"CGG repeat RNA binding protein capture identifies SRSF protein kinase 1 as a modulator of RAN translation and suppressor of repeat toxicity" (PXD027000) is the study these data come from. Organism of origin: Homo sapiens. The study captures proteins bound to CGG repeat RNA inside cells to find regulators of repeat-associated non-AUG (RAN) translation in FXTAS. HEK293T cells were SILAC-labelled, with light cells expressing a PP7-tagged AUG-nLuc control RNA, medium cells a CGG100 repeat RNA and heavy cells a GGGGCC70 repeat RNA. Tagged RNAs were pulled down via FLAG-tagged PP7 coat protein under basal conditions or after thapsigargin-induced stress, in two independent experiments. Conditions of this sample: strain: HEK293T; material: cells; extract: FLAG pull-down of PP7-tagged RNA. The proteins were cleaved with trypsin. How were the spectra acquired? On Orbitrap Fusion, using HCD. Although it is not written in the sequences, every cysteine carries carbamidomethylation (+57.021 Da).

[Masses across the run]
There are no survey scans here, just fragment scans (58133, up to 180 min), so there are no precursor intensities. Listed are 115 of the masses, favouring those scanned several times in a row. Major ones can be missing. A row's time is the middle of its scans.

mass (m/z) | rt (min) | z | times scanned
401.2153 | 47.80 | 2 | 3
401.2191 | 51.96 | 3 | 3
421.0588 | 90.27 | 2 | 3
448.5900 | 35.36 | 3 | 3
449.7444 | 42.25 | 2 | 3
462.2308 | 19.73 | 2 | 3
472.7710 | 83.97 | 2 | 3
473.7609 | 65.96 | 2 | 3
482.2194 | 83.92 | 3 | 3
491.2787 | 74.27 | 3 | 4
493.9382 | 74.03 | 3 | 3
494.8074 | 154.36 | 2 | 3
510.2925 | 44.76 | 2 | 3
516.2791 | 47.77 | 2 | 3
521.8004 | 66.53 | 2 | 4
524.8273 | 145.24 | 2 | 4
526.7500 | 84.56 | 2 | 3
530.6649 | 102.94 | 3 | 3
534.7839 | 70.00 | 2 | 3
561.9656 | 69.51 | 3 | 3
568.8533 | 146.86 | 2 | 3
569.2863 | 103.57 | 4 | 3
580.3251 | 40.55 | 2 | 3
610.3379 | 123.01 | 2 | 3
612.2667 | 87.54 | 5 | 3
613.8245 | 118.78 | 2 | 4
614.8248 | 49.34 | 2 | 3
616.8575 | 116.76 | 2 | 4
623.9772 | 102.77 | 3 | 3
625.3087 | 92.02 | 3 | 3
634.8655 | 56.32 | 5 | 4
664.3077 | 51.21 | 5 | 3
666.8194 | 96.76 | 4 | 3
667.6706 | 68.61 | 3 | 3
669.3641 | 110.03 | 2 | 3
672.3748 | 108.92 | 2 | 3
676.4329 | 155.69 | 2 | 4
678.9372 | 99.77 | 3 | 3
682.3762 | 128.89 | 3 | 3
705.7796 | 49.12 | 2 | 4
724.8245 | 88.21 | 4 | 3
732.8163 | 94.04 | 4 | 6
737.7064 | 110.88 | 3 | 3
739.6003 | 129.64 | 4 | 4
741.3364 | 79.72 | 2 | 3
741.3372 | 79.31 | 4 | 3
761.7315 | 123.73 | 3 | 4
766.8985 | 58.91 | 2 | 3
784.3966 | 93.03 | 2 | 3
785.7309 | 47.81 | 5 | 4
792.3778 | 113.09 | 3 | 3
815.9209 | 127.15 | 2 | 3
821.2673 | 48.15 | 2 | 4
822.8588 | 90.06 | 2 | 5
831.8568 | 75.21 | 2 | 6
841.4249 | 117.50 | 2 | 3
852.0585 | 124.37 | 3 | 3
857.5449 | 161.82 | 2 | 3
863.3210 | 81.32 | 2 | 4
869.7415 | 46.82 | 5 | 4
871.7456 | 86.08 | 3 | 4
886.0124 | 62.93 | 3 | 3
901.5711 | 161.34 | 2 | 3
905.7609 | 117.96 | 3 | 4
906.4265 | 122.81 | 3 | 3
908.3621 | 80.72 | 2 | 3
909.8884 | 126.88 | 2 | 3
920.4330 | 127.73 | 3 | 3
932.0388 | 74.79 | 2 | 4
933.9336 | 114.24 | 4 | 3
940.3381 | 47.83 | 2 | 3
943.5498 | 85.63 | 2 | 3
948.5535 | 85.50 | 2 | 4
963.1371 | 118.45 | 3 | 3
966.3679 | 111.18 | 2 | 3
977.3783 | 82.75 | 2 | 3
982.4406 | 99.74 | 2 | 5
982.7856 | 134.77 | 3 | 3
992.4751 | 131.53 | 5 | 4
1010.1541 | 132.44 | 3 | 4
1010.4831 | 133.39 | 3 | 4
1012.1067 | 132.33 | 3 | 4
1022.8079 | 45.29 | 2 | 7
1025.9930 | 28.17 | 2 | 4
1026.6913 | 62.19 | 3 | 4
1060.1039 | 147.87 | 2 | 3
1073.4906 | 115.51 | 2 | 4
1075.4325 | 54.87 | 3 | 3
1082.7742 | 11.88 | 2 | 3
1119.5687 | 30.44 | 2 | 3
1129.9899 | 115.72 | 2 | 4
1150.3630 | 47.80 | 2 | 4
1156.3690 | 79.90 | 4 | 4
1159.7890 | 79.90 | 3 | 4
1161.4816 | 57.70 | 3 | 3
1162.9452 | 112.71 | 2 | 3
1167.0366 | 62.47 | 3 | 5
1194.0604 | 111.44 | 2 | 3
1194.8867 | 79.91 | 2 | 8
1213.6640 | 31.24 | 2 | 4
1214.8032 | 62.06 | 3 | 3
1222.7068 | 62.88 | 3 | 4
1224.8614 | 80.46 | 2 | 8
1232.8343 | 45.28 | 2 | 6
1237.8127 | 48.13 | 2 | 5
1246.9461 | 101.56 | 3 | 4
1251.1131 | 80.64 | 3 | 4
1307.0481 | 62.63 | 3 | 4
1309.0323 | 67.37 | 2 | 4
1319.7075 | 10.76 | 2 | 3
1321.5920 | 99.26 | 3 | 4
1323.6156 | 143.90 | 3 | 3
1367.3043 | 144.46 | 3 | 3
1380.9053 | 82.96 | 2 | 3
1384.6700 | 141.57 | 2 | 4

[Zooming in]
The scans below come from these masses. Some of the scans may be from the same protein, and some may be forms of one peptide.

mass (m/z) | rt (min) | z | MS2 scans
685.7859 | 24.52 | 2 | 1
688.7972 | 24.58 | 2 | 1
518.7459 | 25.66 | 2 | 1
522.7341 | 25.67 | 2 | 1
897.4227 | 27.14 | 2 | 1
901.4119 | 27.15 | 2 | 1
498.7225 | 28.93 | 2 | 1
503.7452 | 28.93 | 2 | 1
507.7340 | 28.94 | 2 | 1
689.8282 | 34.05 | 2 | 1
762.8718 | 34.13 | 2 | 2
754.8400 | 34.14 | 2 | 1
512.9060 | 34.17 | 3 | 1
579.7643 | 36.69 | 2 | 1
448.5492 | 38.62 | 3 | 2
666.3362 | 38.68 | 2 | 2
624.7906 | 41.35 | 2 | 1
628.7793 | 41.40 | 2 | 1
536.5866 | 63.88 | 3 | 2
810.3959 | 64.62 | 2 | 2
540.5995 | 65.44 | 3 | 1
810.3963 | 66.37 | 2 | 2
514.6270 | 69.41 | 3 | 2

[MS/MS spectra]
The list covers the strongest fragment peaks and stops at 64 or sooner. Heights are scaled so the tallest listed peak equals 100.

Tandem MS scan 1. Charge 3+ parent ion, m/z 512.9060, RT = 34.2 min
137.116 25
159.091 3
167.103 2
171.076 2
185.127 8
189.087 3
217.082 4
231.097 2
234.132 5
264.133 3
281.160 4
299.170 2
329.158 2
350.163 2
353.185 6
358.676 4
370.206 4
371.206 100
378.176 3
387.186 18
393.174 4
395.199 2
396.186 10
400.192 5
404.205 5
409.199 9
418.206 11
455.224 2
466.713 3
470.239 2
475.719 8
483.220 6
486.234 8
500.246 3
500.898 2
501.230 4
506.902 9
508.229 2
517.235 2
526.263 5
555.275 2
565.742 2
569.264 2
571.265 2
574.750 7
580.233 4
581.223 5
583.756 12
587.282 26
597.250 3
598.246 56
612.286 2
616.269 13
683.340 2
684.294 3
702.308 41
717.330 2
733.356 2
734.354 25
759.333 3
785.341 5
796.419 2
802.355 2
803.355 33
Proposed peptide: NR[Label:13C(6)15N(4)]DSDK[Label:13C(6)15N(2)]TDTDWR[Label:13C(6)15N(4)] (prob. 99%)
What each peak is:
y2+	371.206
b5+	598.246
y5+	702.308
y6+	803.355
y4+	587.282
b6+	734.354
b10++	583.756
b7++	418.206
b3+	396.186
parent-H2O+++	506.902
b7-H2O++	409.199
y1+	185.127
y3+	486.234
b8++	475.719
b10-H2O++	574.750
b4+	483.220
y6-H2O+	785.341
b5-NH3+	581.223
int(TD)	217.082
b5-H2O+	580.233
b2+	281.160
b6-H2O++	358.676
y6-H2O++	393.174
b2-NH3+	264.133
b8-H2O++	466.713
y5-H2O+	684.294
int(TD-CO)	189.087
imm W	159.091
b3-H2O+	378.176
a4+	455.224
y7++	470.239
b6-NH3+	717.330
b9-H2O++	517.235
y9++	571.265

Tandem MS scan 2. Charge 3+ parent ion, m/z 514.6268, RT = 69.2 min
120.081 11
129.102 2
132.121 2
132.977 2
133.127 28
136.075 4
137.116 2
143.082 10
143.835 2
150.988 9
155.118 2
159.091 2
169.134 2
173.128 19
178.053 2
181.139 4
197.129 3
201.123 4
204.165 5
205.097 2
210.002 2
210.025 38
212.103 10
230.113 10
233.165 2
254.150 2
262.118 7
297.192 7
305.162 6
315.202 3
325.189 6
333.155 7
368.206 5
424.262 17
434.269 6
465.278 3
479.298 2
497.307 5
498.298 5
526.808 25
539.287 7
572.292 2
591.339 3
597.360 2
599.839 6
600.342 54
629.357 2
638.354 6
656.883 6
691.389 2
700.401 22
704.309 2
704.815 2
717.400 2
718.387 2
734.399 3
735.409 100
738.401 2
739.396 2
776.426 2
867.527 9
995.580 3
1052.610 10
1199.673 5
Proposed peptide: AASIFGGAK[Label:2H(4)]PVDTAAR[Label:13C(6)] (prob. 99%)
What each peak is:
y7+	735.409
y12++	600.342
y11++	526.808
y14++	700.401
int(SI-CO)	173.128
y4+	424.262
imm F	120.081
b3+	230.113
b2+	143.082
y11+	1052.610
b3-H2O+	212.103
y8+	867.527
int(FGG)	262.118
int(FGGA)	333.155
y5+	539.287
b4-H2O+	325.189
y13++	656.883
y6+	638.354
y8++	434.269
y10++	498.298
y12+	1199.673
int(AK[Label:2H(4)])	204.165
y7++	368.206
int(SI)	201.123
y1+	181.139
y10+	995.580
y12-H2O++	591.339
int(PV)	197.129
y14-H2O++	691.389
int(PV-CO)	169.134
int(FG)	205.097
y7-H2O+	717.400
y7-NH3+	718.387

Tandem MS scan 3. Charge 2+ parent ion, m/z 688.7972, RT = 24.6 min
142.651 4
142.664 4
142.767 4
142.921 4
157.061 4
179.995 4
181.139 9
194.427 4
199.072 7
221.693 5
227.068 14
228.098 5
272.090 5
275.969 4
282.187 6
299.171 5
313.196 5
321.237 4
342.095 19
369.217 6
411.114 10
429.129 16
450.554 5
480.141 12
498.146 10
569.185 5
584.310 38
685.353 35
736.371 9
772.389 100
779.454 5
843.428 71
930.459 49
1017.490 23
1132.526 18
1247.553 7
Proposed peptide: EDDSSASTSQSTR[Label:13C(6)] (prob. 99%)
What each peak is:
y7+	772.389
y8+	843.428
y9+	930.459
y5+	584.310
y6+	685.353
y10+	1017.490
b3-H2O+	342.095
y11+	1132.526
b4-H2O+	429.129
b2-H2O+	227.068
y1+	181.139
y12+	1247.553
y3+	369.217
y2+	282.187

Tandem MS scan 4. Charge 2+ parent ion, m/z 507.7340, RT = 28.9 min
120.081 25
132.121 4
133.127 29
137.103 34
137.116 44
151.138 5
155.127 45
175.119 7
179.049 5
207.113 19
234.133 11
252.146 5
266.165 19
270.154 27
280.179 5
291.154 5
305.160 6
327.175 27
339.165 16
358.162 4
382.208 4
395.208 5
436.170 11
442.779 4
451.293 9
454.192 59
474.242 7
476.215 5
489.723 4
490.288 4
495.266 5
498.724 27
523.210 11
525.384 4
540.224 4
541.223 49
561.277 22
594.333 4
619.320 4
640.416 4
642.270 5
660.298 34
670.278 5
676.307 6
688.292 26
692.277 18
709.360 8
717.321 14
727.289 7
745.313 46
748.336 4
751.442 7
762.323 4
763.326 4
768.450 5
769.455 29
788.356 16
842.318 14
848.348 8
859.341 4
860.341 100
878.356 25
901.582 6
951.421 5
Proposed peptide: R[Label:13C(6)15N(4)]GDDSFGDK[Label:13C(6)15N(2)] (prob. 99%)
What each peak is:
b8+	860.341
b4+	454.192
b5+	541.223
b7+	745.313
y1+	155.127
y1-H2O+	137.116
a6+	660.298
y3+	327.175
parent-H2O++	498.724
y2+	270.154
b6+	688.292
imm F	120.081
y5+	561.277
b2-NH3+	207.113
b3+	339.165
a7+	717.321
b5-H2O+	523.210
y8+	848.348
y4+	474.242
y6+	676.307
b6-H2O+	670.278
y2-H2O+	252.146

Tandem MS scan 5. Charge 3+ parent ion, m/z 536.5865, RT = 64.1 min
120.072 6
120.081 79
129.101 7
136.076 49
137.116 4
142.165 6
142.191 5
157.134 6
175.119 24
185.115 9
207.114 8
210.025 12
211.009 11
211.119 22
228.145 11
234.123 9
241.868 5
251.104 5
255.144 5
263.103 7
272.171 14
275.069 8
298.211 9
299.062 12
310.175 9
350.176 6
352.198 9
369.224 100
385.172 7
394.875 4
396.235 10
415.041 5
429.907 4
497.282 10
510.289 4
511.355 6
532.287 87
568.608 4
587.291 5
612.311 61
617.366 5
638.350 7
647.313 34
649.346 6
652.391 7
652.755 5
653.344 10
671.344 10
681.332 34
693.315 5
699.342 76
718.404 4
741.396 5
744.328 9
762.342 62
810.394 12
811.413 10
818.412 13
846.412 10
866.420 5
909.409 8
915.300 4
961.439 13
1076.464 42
Proposed peptide: ARPATDSFDDYPPR (prob. 99%)
What each peak is:
y3+	369.224
y4+	532.287
imm F	120.081
b7+	699.342
y6+	762.342
b6+	612.311
imm Y	136.076
b10+	1076.464
b7-H2O+	681.332
y5+	647.313
y1+	175.119
b2-NH3+	211.119
y2+	272.171
b9+	961.439
a8+	818.412
b2+	228.145
b8+	846.412
b4+	396.235
a7+	671.344
b5+	497.282
y3-NH3+	352.198
y3++	185.115
y6-H2O+	744.328
y7+	909.409
int(PATD)	385.172
int(FD)	263.103
b7++	350.176
y2-NH3+	255.144

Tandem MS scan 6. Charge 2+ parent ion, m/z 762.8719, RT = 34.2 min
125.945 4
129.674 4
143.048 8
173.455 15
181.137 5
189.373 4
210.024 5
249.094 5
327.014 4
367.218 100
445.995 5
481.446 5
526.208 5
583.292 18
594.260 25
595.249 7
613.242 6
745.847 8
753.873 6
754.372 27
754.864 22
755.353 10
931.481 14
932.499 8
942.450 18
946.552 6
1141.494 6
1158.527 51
Proposed peptide: NR[Label:13C(6)]DSDK[Label:2H(4)]TDTDWR[Label:13C(6)] (prob. 75%); or something else (prob. 25%)
What each peak is:
y2+	367.218
b10+	1158.527
b5+	594.260
y4+	583.292
b8+	942.450
y7+	931.481
parent-H2O++	753.873
b10-NH3+	1141.494
y1+	181.137

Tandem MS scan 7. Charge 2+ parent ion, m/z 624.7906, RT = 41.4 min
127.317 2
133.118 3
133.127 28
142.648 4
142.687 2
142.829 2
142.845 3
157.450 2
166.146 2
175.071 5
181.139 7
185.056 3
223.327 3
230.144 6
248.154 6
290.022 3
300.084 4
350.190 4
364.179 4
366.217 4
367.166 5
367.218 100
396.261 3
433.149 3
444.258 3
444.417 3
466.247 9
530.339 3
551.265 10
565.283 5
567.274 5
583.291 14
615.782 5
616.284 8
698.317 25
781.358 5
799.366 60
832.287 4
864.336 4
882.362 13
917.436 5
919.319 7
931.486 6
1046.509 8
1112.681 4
Proposed peptide: DSDK[Label:2H(4)]TDTDWR[Label:13C(6)] (prob. 99%)
What each peak is:
y2+	367.218
y6+	799.366
y5+	698.317
y4+	583.291
b8+	882.362
b5+	551.265
y7++	466.247
y8+	1046.509
parent-NH3++	616.284
y1+	181.139
y7+	931.486
int(DK[Label:2H(4)])	248.154
parent-H2O++	615.782
y9++	567.274
y4-H2O+	565.283
y6-H2O+	781.358
a2+	175.071
y2-NH3+	350.190
b3-H2O+	300.084
b2-H2O+	185.056

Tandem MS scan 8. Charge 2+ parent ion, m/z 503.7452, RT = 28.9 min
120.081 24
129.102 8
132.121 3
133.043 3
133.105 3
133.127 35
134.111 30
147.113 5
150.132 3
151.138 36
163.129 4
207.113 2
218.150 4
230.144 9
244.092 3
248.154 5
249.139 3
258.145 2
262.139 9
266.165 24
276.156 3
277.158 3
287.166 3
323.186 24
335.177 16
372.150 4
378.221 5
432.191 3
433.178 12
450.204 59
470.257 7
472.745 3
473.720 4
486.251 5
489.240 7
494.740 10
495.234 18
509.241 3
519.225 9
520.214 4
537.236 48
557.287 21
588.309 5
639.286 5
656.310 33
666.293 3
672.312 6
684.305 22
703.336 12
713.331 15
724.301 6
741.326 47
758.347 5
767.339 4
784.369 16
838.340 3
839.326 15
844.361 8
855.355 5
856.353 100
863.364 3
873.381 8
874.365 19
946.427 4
Proposed peptide: R[Label:13C(6)]GDDSFGDK[Label:2H(4)] (prob. 99%)
What each peak is:
b8+	856.353
b4+	450.204
b5+	537.236
b7+	741.326
y1+	151.138
y1-H2O+	133.127
a6+	656.310
y1-NH3+	134.111
y3+	323.186
imm F	120.081
y2+	266.165
b6+	684.305
y5+	557.287
parent-NH3++	495.234
b3+	335.177
b8-NH3+	839.326
a7+	713.331
b4-NH3+	433.178
parent-H2O++	494.740
b5-H2O+	519.225
y8+	844.361
y4+	470.257
b7-NH3+	724.301
y6+	672.312
y2-H2O+	248.154
b5-NH3+	520.214
y2-NH3+	249.139
b4-H2O+	432.191
a5+	509.241
b8-H2O+	838.340
b6-H2O+	666.293

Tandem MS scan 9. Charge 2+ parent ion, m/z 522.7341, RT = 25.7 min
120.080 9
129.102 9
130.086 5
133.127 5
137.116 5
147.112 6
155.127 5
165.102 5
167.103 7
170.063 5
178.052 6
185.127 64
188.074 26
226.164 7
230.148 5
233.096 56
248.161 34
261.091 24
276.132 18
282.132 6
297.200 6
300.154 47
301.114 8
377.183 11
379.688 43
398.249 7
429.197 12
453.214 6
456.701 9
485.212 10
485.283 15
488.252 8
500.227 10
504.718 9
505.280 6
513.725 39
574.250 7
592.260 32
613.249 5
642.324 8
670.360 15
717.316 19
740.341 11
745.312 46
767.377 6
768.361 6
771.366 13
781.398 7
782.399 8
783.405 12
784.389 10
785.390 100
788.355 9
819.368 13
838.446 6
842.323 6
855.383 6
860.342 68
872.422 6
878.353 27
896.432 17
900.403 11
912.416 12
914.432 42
Proposed peptide: GGGDR[Label:13C(6)15N(4)]YEDR[Label:13C(6)15N(4)] (prob. 99%)
What each peak is:
b8+	860.342
y1+	185.127
y2+	300.154
b7+	745.312
y5++	379.688
parent-H2O++	513.725
y4+	592.260
a7+	717.316
y7-H2O+	912.416
y3+	429.197
y4-H2O+	574.250
y6-H2O+	855.383
b8-H2O+	842.323

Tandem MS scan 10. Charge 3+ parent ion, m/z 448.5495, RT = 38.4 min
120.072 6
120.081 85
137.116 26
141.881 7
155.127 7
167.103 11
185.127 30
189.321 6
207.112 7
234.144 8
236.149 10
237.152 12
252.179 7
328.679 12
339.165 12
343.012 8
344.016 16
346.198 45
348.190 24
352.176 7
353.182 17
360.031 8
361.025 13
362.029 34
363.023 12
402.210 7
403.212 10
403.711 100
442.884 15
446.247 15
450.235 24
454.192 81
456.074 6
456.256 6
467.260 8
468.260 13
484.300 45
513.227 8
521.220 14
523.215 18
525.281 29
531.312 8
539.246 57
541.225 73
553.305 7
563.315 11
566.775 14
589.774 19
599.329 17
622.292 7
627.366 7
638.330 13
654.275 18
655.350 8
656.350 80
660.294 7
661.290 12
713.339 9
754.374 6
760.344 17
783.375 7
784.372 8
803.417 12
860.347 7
Against scan 4, the neutral mass is about 329.17 Da heavier. Shared peaks include scan 4's b3+, b4+, b5+ and b8+. Shifted by that mass: that scan's y1+ to 484.300 (y3+ here), y2+ to 599.329 (y4+ here), y3+ to 656.350 (y5+ here), y4+ to 803.417 (y6+ here).
Proposed peptide: R[Label:13C(6)15N(4)]GDDSFGDK[Label:13C(6)15N(2)]YR[Label:13C(6)15N(4)] (prob. 99%)
What each peak is:
imm F	120.081
b4+	454.192
y5+	656.350
b5+	541.225
y3+	484.300
y1+	185.127
y2+	348.190
b5-H2O+	523.215
y4+	599.329
y5-H2O+	638.330
b3+	339.165
y5++	328.679
y6+	803.417
a5+	513.227
y6++	402.210
b8+	860.347
b2-NH3+	207.112

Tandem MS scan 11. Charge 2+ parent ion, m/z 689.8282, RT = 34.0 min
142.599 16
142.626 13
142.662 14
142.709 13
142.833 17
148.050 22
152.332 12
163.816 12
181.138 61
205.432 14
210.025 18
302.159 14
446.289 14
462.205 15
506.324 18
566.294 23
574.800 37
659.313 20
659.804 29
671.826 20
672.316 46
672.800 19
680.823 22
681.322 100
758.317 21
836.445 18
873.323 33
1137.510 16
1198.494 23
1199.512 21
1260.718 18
Proposed peptide: no reliable match

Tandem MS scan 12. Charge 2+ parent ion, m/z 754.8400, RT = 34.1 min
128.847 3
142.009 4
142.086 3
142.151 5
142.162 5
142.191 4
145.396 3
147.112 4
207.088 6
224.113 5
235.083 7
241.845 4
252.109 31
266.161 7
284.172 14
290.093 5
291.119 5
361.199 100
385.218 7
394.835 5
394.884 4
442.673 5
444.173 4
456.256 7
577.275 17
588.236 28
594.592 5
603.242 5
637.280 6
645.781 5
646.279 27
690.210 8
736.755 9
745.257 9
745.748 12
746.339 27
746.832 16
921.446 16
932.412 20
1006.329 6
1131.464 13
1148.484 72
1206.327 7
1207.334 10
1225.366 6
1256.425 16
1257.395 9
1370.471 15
Proposed peptide: NRDSDKTDTDWR (prob. 90%)
What each peak is:
y2+	361.199
b10+	1148.484
b5+	588.236
b8+	932.412
y4+	577.275
y7+	921.446
b10-NH3+	1131.464

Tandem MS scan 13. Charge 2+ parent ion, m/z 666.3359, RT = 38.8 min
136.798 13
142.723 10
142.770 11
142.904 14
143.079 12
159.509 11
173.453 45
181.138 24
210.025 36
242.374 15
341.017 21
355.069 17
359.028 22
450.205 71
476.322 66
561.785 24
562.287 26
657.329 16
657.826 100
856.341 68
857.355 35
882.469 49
Proposed peptide: R[Label:13C(6)]GDDSFGDK[Label:2H(4)]YR[Label:13C(6)] (prob. 25%); or something else (prob. 75%)
What each peak is:
parent-NH3++	657.826
b4+	450.205
b8+	856.341
y3+	476.322
y7+	882.469
y1+	181.138
parent-H2O++	657.329

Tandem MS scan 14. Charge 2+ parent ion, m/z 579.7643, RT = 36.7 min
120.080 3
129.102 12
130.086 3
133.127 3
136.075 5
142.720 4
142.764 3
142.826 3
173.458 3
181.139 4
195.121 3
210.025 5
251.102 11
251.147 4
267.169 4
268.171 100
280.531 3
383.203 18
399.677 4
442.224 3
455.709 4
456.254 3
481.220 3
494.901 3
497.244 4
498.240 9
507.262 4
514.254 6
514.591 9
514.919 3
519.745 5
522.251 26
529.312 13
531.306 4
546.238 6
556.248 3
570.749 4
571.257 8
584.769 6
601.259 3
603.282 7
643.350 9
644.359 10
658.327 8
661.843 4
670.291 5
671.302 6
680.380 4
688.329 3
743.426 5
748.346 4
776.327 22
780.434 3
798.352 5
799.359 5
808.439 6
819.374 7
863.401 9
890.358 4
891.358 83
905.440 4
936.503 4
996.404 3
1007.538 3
Proposed peptide: DYDR[Label:13C(6)]GYDSR[Label:13C(6)] (prob. 98%)
What each peak is:
y2+	268.171
b7+	891.358
y8++	522.251
b6+	776.327
y3+	383.203
a2+	251.102
y7-NH3+	863.401
int(YDR[Label:13C(6)]G)	498.240
parent-NH3++	571.257
y5+	603.282
imm Y	136.075
y2-NH3+	251.147
y1+	181.139
b4+	556.248

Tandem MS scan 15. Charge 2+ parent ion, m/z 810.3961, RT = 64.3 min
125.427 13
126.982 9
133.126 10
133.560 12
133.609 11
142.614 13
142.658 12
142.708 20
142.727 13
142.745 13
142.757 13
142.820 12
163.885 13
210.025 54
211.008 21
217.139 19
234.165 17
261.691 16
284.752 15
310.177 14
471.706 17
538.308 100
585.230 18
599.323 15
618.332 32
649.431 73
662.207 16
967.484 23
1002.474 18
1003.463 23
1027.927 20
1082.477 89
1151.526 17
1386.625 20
Proposed peptide: AR[Label:13C(6)]PATDSFDDYPPR[Label:13C(6)] (prob. 55%); or something else (prob. 45%)
What each peak is:
y4+	538.308
b10+	1082.477
b6+	618.332
y12+	1386.625
b2-NH3+	217.139
y8+	1002.474
b2+	234.165

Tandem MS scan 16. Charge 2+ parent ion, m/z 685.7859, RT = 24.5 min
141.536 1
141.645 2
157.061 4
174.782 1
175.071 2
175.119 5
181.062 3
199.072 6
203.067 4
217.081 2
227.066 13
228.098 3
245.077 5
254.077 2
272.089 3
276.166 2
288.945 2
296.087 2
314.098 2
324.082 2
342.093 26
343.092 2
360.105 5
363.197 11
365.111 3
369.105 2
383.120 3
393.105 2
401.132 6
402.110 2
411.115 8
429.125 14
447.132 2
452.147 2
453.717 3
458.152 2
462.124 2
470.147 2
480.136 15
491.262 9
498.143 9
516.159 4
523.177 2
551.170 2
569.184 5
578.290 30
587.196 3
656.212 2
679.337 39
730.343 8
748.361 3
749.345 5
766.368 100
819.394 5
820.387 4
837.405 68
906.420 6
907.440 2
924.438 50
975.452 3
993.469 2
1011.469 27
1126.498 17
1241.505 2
Against scan 3, the neutral mass is about 6.02 Da lighter. Moved by the same mass: that scan's y1+ to 175.119, y2+ to 276.166, y3+ to 363.197, y5+ to 578.290, y6+ to 679.337.
Proposed peptide: EDDSSASTSQSTR (prob. 99%)
What each peak is:
y7+	766.368
y8+	837.405
y9+	924.438
y6+	679.337
y5+	578.290
y10+	1011.469
b3-H2O+	342.093
y11+	1126.498
b4-H2O+	429.125
b2-H2O+	227.066
y3+	363.197
y4+	491.262
y9-H2O+	906.420
y1+	175.119
b3+	360.105
b2+	245.077
y8-H2O+	819.394
y7-NH3+	749.345
int(SS-H2O)	157.061
int(DS)	203.067
b5-H2O+	516.159
y8-NH3+	820.387
y7-H2O+	748.361
b6-H2O+	587.196
y9-H2O++	453.717
a2+	217.081
int(SS)	175.071
y2+	276.166
b4+	447.132

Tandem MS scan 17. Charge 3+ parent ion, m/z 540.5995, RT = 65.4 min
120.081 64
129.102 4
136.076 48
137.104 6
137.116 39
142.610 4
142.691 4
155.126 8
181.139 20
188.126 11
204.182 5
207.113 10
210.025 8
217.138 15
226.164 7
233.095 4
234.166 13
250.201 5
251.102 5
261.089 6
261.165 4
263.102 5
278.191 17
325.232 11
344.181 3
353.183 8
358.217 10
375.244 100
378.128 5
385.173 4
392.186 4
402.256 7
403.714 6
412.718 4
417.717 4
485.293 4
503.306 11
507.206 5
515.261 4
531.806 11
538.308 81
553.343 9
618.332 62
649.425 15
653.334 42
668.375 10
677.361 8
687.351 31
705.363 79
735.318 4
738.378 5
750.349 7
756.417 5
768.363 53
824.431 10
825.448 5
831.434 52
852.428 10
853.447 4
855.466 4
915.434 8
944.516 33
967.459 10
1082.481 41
Proposed peptide: AR[Label:13C(6)]PATDSFDDYPPR[Label:13C(6)] (prob. 99%)
What each peak is:
y3+	375.244
y4+	538.308
b7+	705.363
imm F	120.081
b6+	618.332
y6+	768.363
imm Y	136.076
y5+	653.334
b10+	1082.481
b7-H2O+	687.351
y1+	181.139
y2+	278.191
b2-NH3+	217.138
b2+	234.166
y3++	188.126
b5+	503.306
y3-NH3+	358.217
b9+	967.459
b8+	852.428
a8+	824.431
y7+	915.434
b7++	353.183
b4+	402.256
y6-H2O+	750.349
int(FDD)	378.128
int(FD)	263.102
int(PATD)	385.173
b5-H2O+	485.293
y2-NH3+	261.165
b8-H2O++	417.717
b7-H2O++	344.181

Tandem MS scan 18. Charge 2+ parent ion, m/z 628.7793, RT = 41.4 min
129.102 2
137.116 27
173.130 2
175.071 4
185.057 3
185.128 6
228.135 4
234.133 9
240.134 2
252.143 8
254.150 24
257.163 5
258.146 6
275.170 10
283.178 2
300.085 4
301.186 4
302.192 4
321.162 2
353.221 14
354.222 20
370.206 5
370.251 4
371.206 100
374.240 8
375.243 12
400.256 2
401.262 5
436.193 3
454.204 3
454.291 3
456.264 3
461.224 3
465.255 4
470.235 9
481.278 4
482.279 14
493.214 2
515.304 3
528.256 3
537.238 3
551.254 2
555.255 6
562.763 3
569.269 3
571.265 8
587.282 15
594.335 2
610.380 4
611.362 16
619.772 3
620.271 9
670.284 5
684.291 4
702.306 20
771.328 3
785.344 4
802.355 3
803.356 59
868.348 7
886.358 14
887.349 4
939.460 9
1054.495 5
Against scan 1, the neutral mass is about 280.15 Da lighter. Shared peaks include scan 1's y1+, y2+, y4+, y5+, y6+, y7++ and y9++. Moved by the same mass: scan 1's b6+ to 454.204 (b4+ here).
Proposed peptide: DSDK[Label:13C(6)15N(2)]TDTDWR[Label:13C(6)15N(4)] (prob. 99%)
What each peak is:
y2+	371.206
y6+	803.356
y5+	702.306
y4+	587.282
b8+	886.358
parent-NH3++	620.271
y7+	939.460
y7++	470.235
int(DK[Label:13C(6)15N(2)])	252.143
y9++	571.265
b8-H2O+	868.348
b5+	555.255
y1+	185.128
y8+	1054.495
b6+	670.284
y5-H2O+	684.291
a2+	175.071
b3-H2O+	300.085
y6-H2O+	785.344
y4-H2O+	569.269
b7+	771.328
y9-NH3++	562.763
b5-H2O+	537.238
b4-H2O+	436.193
parent-H2O++	619.772
y7-H2O++	461.224
b2-H2O+	185.057
b4+	454.204

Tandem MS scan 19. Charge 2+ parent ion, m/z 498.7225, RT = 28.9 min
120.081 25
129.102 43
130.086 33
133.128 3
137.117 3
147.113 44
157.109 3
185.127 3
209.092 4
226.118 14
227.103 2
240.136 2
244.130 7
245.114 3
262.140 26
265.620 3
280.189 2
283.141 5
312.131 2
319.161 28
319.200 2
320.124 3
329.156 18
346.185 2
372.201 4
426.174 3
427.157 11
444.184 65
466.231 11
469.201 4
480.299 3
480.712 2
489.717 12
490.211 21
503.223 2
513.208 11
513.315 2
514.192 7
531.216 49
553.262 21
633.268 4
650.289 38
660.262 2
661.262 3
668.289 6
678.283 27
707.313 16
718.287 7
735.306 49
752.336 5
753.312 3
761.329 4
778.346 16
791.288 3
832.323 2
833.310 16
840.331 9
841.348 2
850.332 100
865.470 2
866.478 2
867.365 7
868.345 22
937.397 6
Proposed peptide: RGDDSFGDK (prob. 99%)
What each peak is:
b8+	850.332
b4+	444.184
b7+	735.306
b5+	531.216
y1+	147.113
y1-H2O+	129.102
a6+	650.289
y1-NH3+	130.086
y3+	319.161
b6+	678.283
y2+	262.140
imm F	120.081
y5+	553.262
parent-NH3++	490.211
b3+	329.156
a7+	707.313
b8-NH3+	833.310
parent-H2O++	489.717
b4-NH3+	427.157
b5-H2O+	513.208
y4+	466.231
y8+	840.331
b5-NH3+	514.192
y2-H2O+	244.130
y6+	668.289
b4-H2O+	426.174
b6-NH3+	661.262
int(FGD)	320.124
y2-NH3+	245.114
b8-H2O+	832.323
a5+	503.223
b3-NH3+	312.131

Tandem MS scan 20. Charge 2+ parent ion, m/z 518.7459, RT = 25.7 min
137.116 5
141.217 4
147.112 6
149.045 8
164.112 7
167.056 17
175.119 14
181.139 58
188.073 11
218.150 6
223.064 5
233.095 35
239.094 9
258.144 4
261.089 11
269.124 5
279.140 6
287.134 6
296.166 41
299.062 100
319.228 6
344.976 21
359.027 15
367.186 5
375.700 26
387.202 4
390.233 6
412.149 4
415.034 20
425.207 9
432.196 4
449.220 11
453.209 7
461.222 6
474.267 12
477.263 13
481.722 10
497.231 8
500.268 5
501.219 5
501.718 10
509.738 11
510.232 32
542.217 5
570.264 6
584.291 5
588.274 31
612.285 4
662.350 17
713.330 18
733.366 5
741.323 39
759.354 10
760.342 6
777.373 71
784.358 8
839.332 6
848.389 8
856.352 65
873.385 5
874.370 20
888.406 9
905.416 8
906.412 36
Proposed peptide: GGGDR[Label:13C(6)]YEDR[Label:13C(6)] (prob. 99%)
What each peak is:
b8+	856.352
y1+	181.139
y2+	296.166
b7+	741.323
parent-NH3++	510.232
y4+	588.274
y5++	375.700
a7+	713.330
parent-H2O++	509.738
b5+	449.220
y8-NH3++	481.722
y3+	425.207
y6-NH3+	848.389
y7-NH3+	905.416
y1-NH3+	164.112
y7-NH3++	453.209
y2-NH3+	279.140
b8-NH3+	839.332
y4-H2O+	570.264
y5-NH3+	733.366
a6+	584.291
y5-NH3++	367.186
b5-NH3+	432.196
b6+	612.285

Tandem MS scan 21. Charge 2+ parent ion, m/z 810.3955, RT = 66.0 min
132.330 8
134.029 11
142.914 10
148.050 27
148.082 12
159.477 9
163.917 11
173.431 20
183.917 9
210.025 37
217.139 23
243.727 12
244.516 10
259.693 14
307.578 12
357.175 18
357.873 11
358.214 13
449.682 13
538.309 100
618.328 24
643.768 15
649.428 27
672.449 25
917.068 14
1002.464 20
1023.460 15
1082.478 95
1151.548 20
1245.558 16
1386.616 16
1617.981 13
Same neutral mass as scan 17, in a different charge state. Recurring here: scan 17's b6+, b10+ and y4+.
Proposed peptide: AR[Label:13C(6)]PATDSFDDYPPR[Label:13C(6)] (prob. 75%); or something else (prob. 25%)
What each peak is:
y4+	538.309
b10+	1082.478
b6+	618.328
b2-NH3+	217.139
y8+	1002.464
b11+	1245.558
y12+	1386.616
y3-NH3+	358.214

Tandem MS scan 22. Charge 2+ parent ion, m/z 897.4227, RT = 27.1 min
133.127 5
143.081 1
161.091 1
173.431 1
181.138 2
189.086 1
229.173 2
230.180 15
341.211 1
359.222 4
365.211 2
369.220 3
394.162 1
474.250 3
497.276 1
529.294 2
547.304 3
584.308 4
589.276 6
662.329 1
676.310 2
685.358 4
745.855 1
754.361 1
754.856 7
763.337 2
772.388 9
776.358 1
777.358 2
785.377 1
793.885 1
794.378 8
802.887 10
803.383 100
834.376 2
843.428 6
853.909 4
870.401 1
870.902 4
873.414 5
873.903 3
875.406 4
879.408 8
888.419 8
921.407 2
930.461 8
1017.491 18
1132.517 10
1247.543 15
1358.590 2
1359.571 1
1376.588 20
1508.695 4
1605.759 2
Against scan 3, this peptide measures about 417.25 Da heavier. Recurring here: that scan's y5+, y6+, y7+, y8+, y9+, y10+, y11+ and y12+.
Proposed peptide: STPK[Label:2H(4)]EDDSSASTSQSTR[Label:13C(6)] (prob. 99%)
What each peak is:
y15++	803.383
y13+	1376.588
y10+	1017.491
y12+	1247.543
int(PK[Label:2H(4)])	230.180
y11+	1132.517
y7+	772.388
y9+	930.461
y15-H2O++	794.378
parent-H2O++	888.419
y14++	754.856
int(PK[Label:2H(4)]EDD)	589.276
y8+	843.428
int(PK[Label:2H(4)]E)	359.222
y6+	685.358
y16++	853.909
y5+	584.308
y14+	1508.695
int(PK[Label:2H(4)]ED)	474.250
b5+	547.304
y3+	369.220
int(PK[Label:2H(4)]EDDS)	676.310
y13-H2O+	1358.590
y15+	1605.759
y1+	181.138
b7+	777.358
b5-H2O+	529.294
b2+	189.086
y13-NH3+	1359.571
a2+	161.091
b6+	662.329
int(PK[Label:2H(4)]E-H2O)	341.211
y4+	497.276
y14-H2O++	745.855

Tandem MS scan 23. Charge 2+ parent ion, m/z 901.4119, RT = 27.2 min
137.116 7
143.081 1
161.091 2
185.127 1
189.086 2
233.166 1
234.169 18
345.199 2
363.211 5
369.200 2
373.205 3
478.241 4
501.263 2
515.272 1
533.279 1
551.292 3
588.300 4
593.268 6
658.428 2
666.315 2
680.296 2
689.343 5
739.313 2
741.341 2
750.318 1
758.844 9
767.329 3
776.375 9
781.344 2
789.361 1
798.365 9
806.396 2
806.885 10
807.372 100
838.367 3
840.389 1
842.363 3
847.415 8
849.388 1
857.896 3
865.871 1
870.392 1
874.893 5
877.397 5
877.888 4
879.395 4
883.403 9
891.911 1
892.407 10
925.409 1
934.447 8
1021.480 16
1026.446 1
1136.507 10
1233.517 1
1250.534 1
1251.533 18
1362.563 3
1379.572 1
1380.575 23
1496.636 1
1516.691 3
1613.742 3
Compared with scan 22, the neutral mass is about 7.98 Da heavier. Shared peaks include scan 22's b2+. Moved by the same mass, divided by the ion's charge: that scan's y14+ to 1516.691, y14++ to 758.844, y15+ to 1613.742, y15++ to 807.372, y16++ to 857.896.
Proposed peptide: STPK[Label:13C(6)15N(2)]EDDSSASTSQSTR[Label:13C(6)15N(4)] (prob. 99%)
What each peak is:
y15++	807.372
y13+	1380.575
y12+	1251.533
int(PK[Label:13C(6)15N(2)])	234.169
y10+	1021.480
y11+	1136.507
parent-H2O++	892.407
y14++	758.844
y15-H2O++	798.365
y7+	776.375
y8+	847.415
y9+	934.447
int(PK[Label:13C(6)15N(2)]EDD)	593.268
y6+	689.343
int(PK[Label:13C(6)15N(2)]E)	363.211
int(PK[Label:13C(6)15N(2)]ED)	478.241
y5+	588.300
y16++	857.896
b5+	551.292
y14+	1516.691
y3+	373.205
y15+	1613.742
y13-H2O+	1362.563
int(PK[Label:13C(6)15N(2)]EDDS)	680.296
b7+	781.344
b2+	189.086
b6+	666.315
a2+	161.091
int(PK[Label:13C(6)15N(2)]E-H2O)	345.199
y4+	501.263
y1+	185.127
b5-H2O+	533.279
b10+	1026.446
y12-H2O+	1233.517
y16-NH3++	849.388
b15-NH3++	750.318

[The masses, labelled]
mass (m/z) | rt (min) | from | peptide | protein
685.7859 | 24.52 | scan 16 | EDDSSASTSQSTR | EIF4B
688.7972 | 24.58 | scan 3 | EDDSSASTSQSTR[Label:13C(6)] | EIF4B
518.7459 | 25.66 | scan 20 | GGGDR[Label:13C(6)]YEDR[Label:13C(6)] | EIF4B
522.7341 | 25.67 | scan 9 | GGGDR[Label:13C(6)15N(4)]YEDR[Label:13C(6)15N(4)] | EIF4B
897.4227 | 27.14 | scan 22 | STPK[Label:2H(4)]EDDSSASTSQSTR[Label:13C(6)] | EIF4B
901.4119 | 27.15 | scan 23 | STPK[Label:13C(6)15N(2)]EDDSSASTSQSTR[Label:13C(6)15N(4)] | EIF4B
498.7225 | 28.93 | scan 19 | RGDDSFGDK | EIF4B
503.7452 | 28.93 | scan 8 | R[Label:13C(6)]GDDSFGDK[Label:2H(4)] | EIF4B
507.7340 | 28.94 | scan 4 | R[Label:13C(6)15N(4)]GDDSFGDK[Label:13C(6)15N(2)] | EIF4B
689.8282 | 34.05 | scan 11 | unknown | -
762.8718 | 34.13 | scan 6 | NR[Label:13C(6)]DSDK[Label:2H(4)]TDTDWR[Label:13C(6)] (uncertain) | EIF4B, if the peptide is right
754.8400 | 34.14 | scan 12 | NRDSDKTDTDWR | EIF4B
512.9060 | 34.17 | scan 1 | NR[Label:13C(6)15N(4)]DSDK[Label:13C(6)15N(2)]TDTDWR[Label:13C(6)15N(4)] | EIF4B
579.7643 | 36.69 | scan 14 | DYDR[Label:13C(6)]GYDSR[Label:13C(6)] | EIF4B
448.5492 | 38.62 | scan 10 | R[Label:13C(6)15N(4)]GDDSFGDK[Label:13C(6)15N(2)]YR[Label:13C(6)15N(4)] | EIF4B
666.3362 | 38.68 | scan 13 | R[Label:13C(6)]GDDSFGDK[Label:2H(4)]YR[Label:13C(6)] (only a guess) | EIF4B, if the peptide is right
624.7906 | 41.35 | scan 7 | DSDK[Label:2H(4)]TDTDWR[Label:13C(6)] | EIF4B
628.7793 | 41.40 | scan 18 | DSDK[Label:13C(6)15N(2)]TDTDWR[Label:13C(6)15N(4)] | EIF4B
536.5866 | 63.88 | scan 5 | ARPATDSFDDYPPR | EIF4B
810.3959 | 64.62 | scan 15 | AR[Label:13C(6)]PATDSFDDYPPR[Label:13C(6)] (uncertain) | EIF4B, if the peptide is right
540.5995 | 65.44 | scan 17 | AR[Label:13C(6)]PATDSFDDYPPR[Label:13C(6)] | EIF4B
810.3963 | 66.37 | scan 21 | AR[Label:13C(6)]PATDSFDDYPPR[Label:13C(6)] (uncertain) | EIF4B, if the peptide is right
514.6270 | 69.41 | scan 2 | AASIFGGAK[Label:2H(4)]PVDTAAR[Label:13C(6)] | EIF4B

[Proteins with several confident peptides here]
- Scans 1, 2, 3, 4, 5, 7, 8, 9, 10, 12, 14, 16, 17, 18, 19, 20, 22 and 23: 10 peptides of Eukaryotic translation initiation factor 4B (EIF4B, P23588). These scans cover residues 189-225, 265-273, 293-301 and 340-372 of its 611 residues. Scans 6, 13, 15 and 21 may belong here too.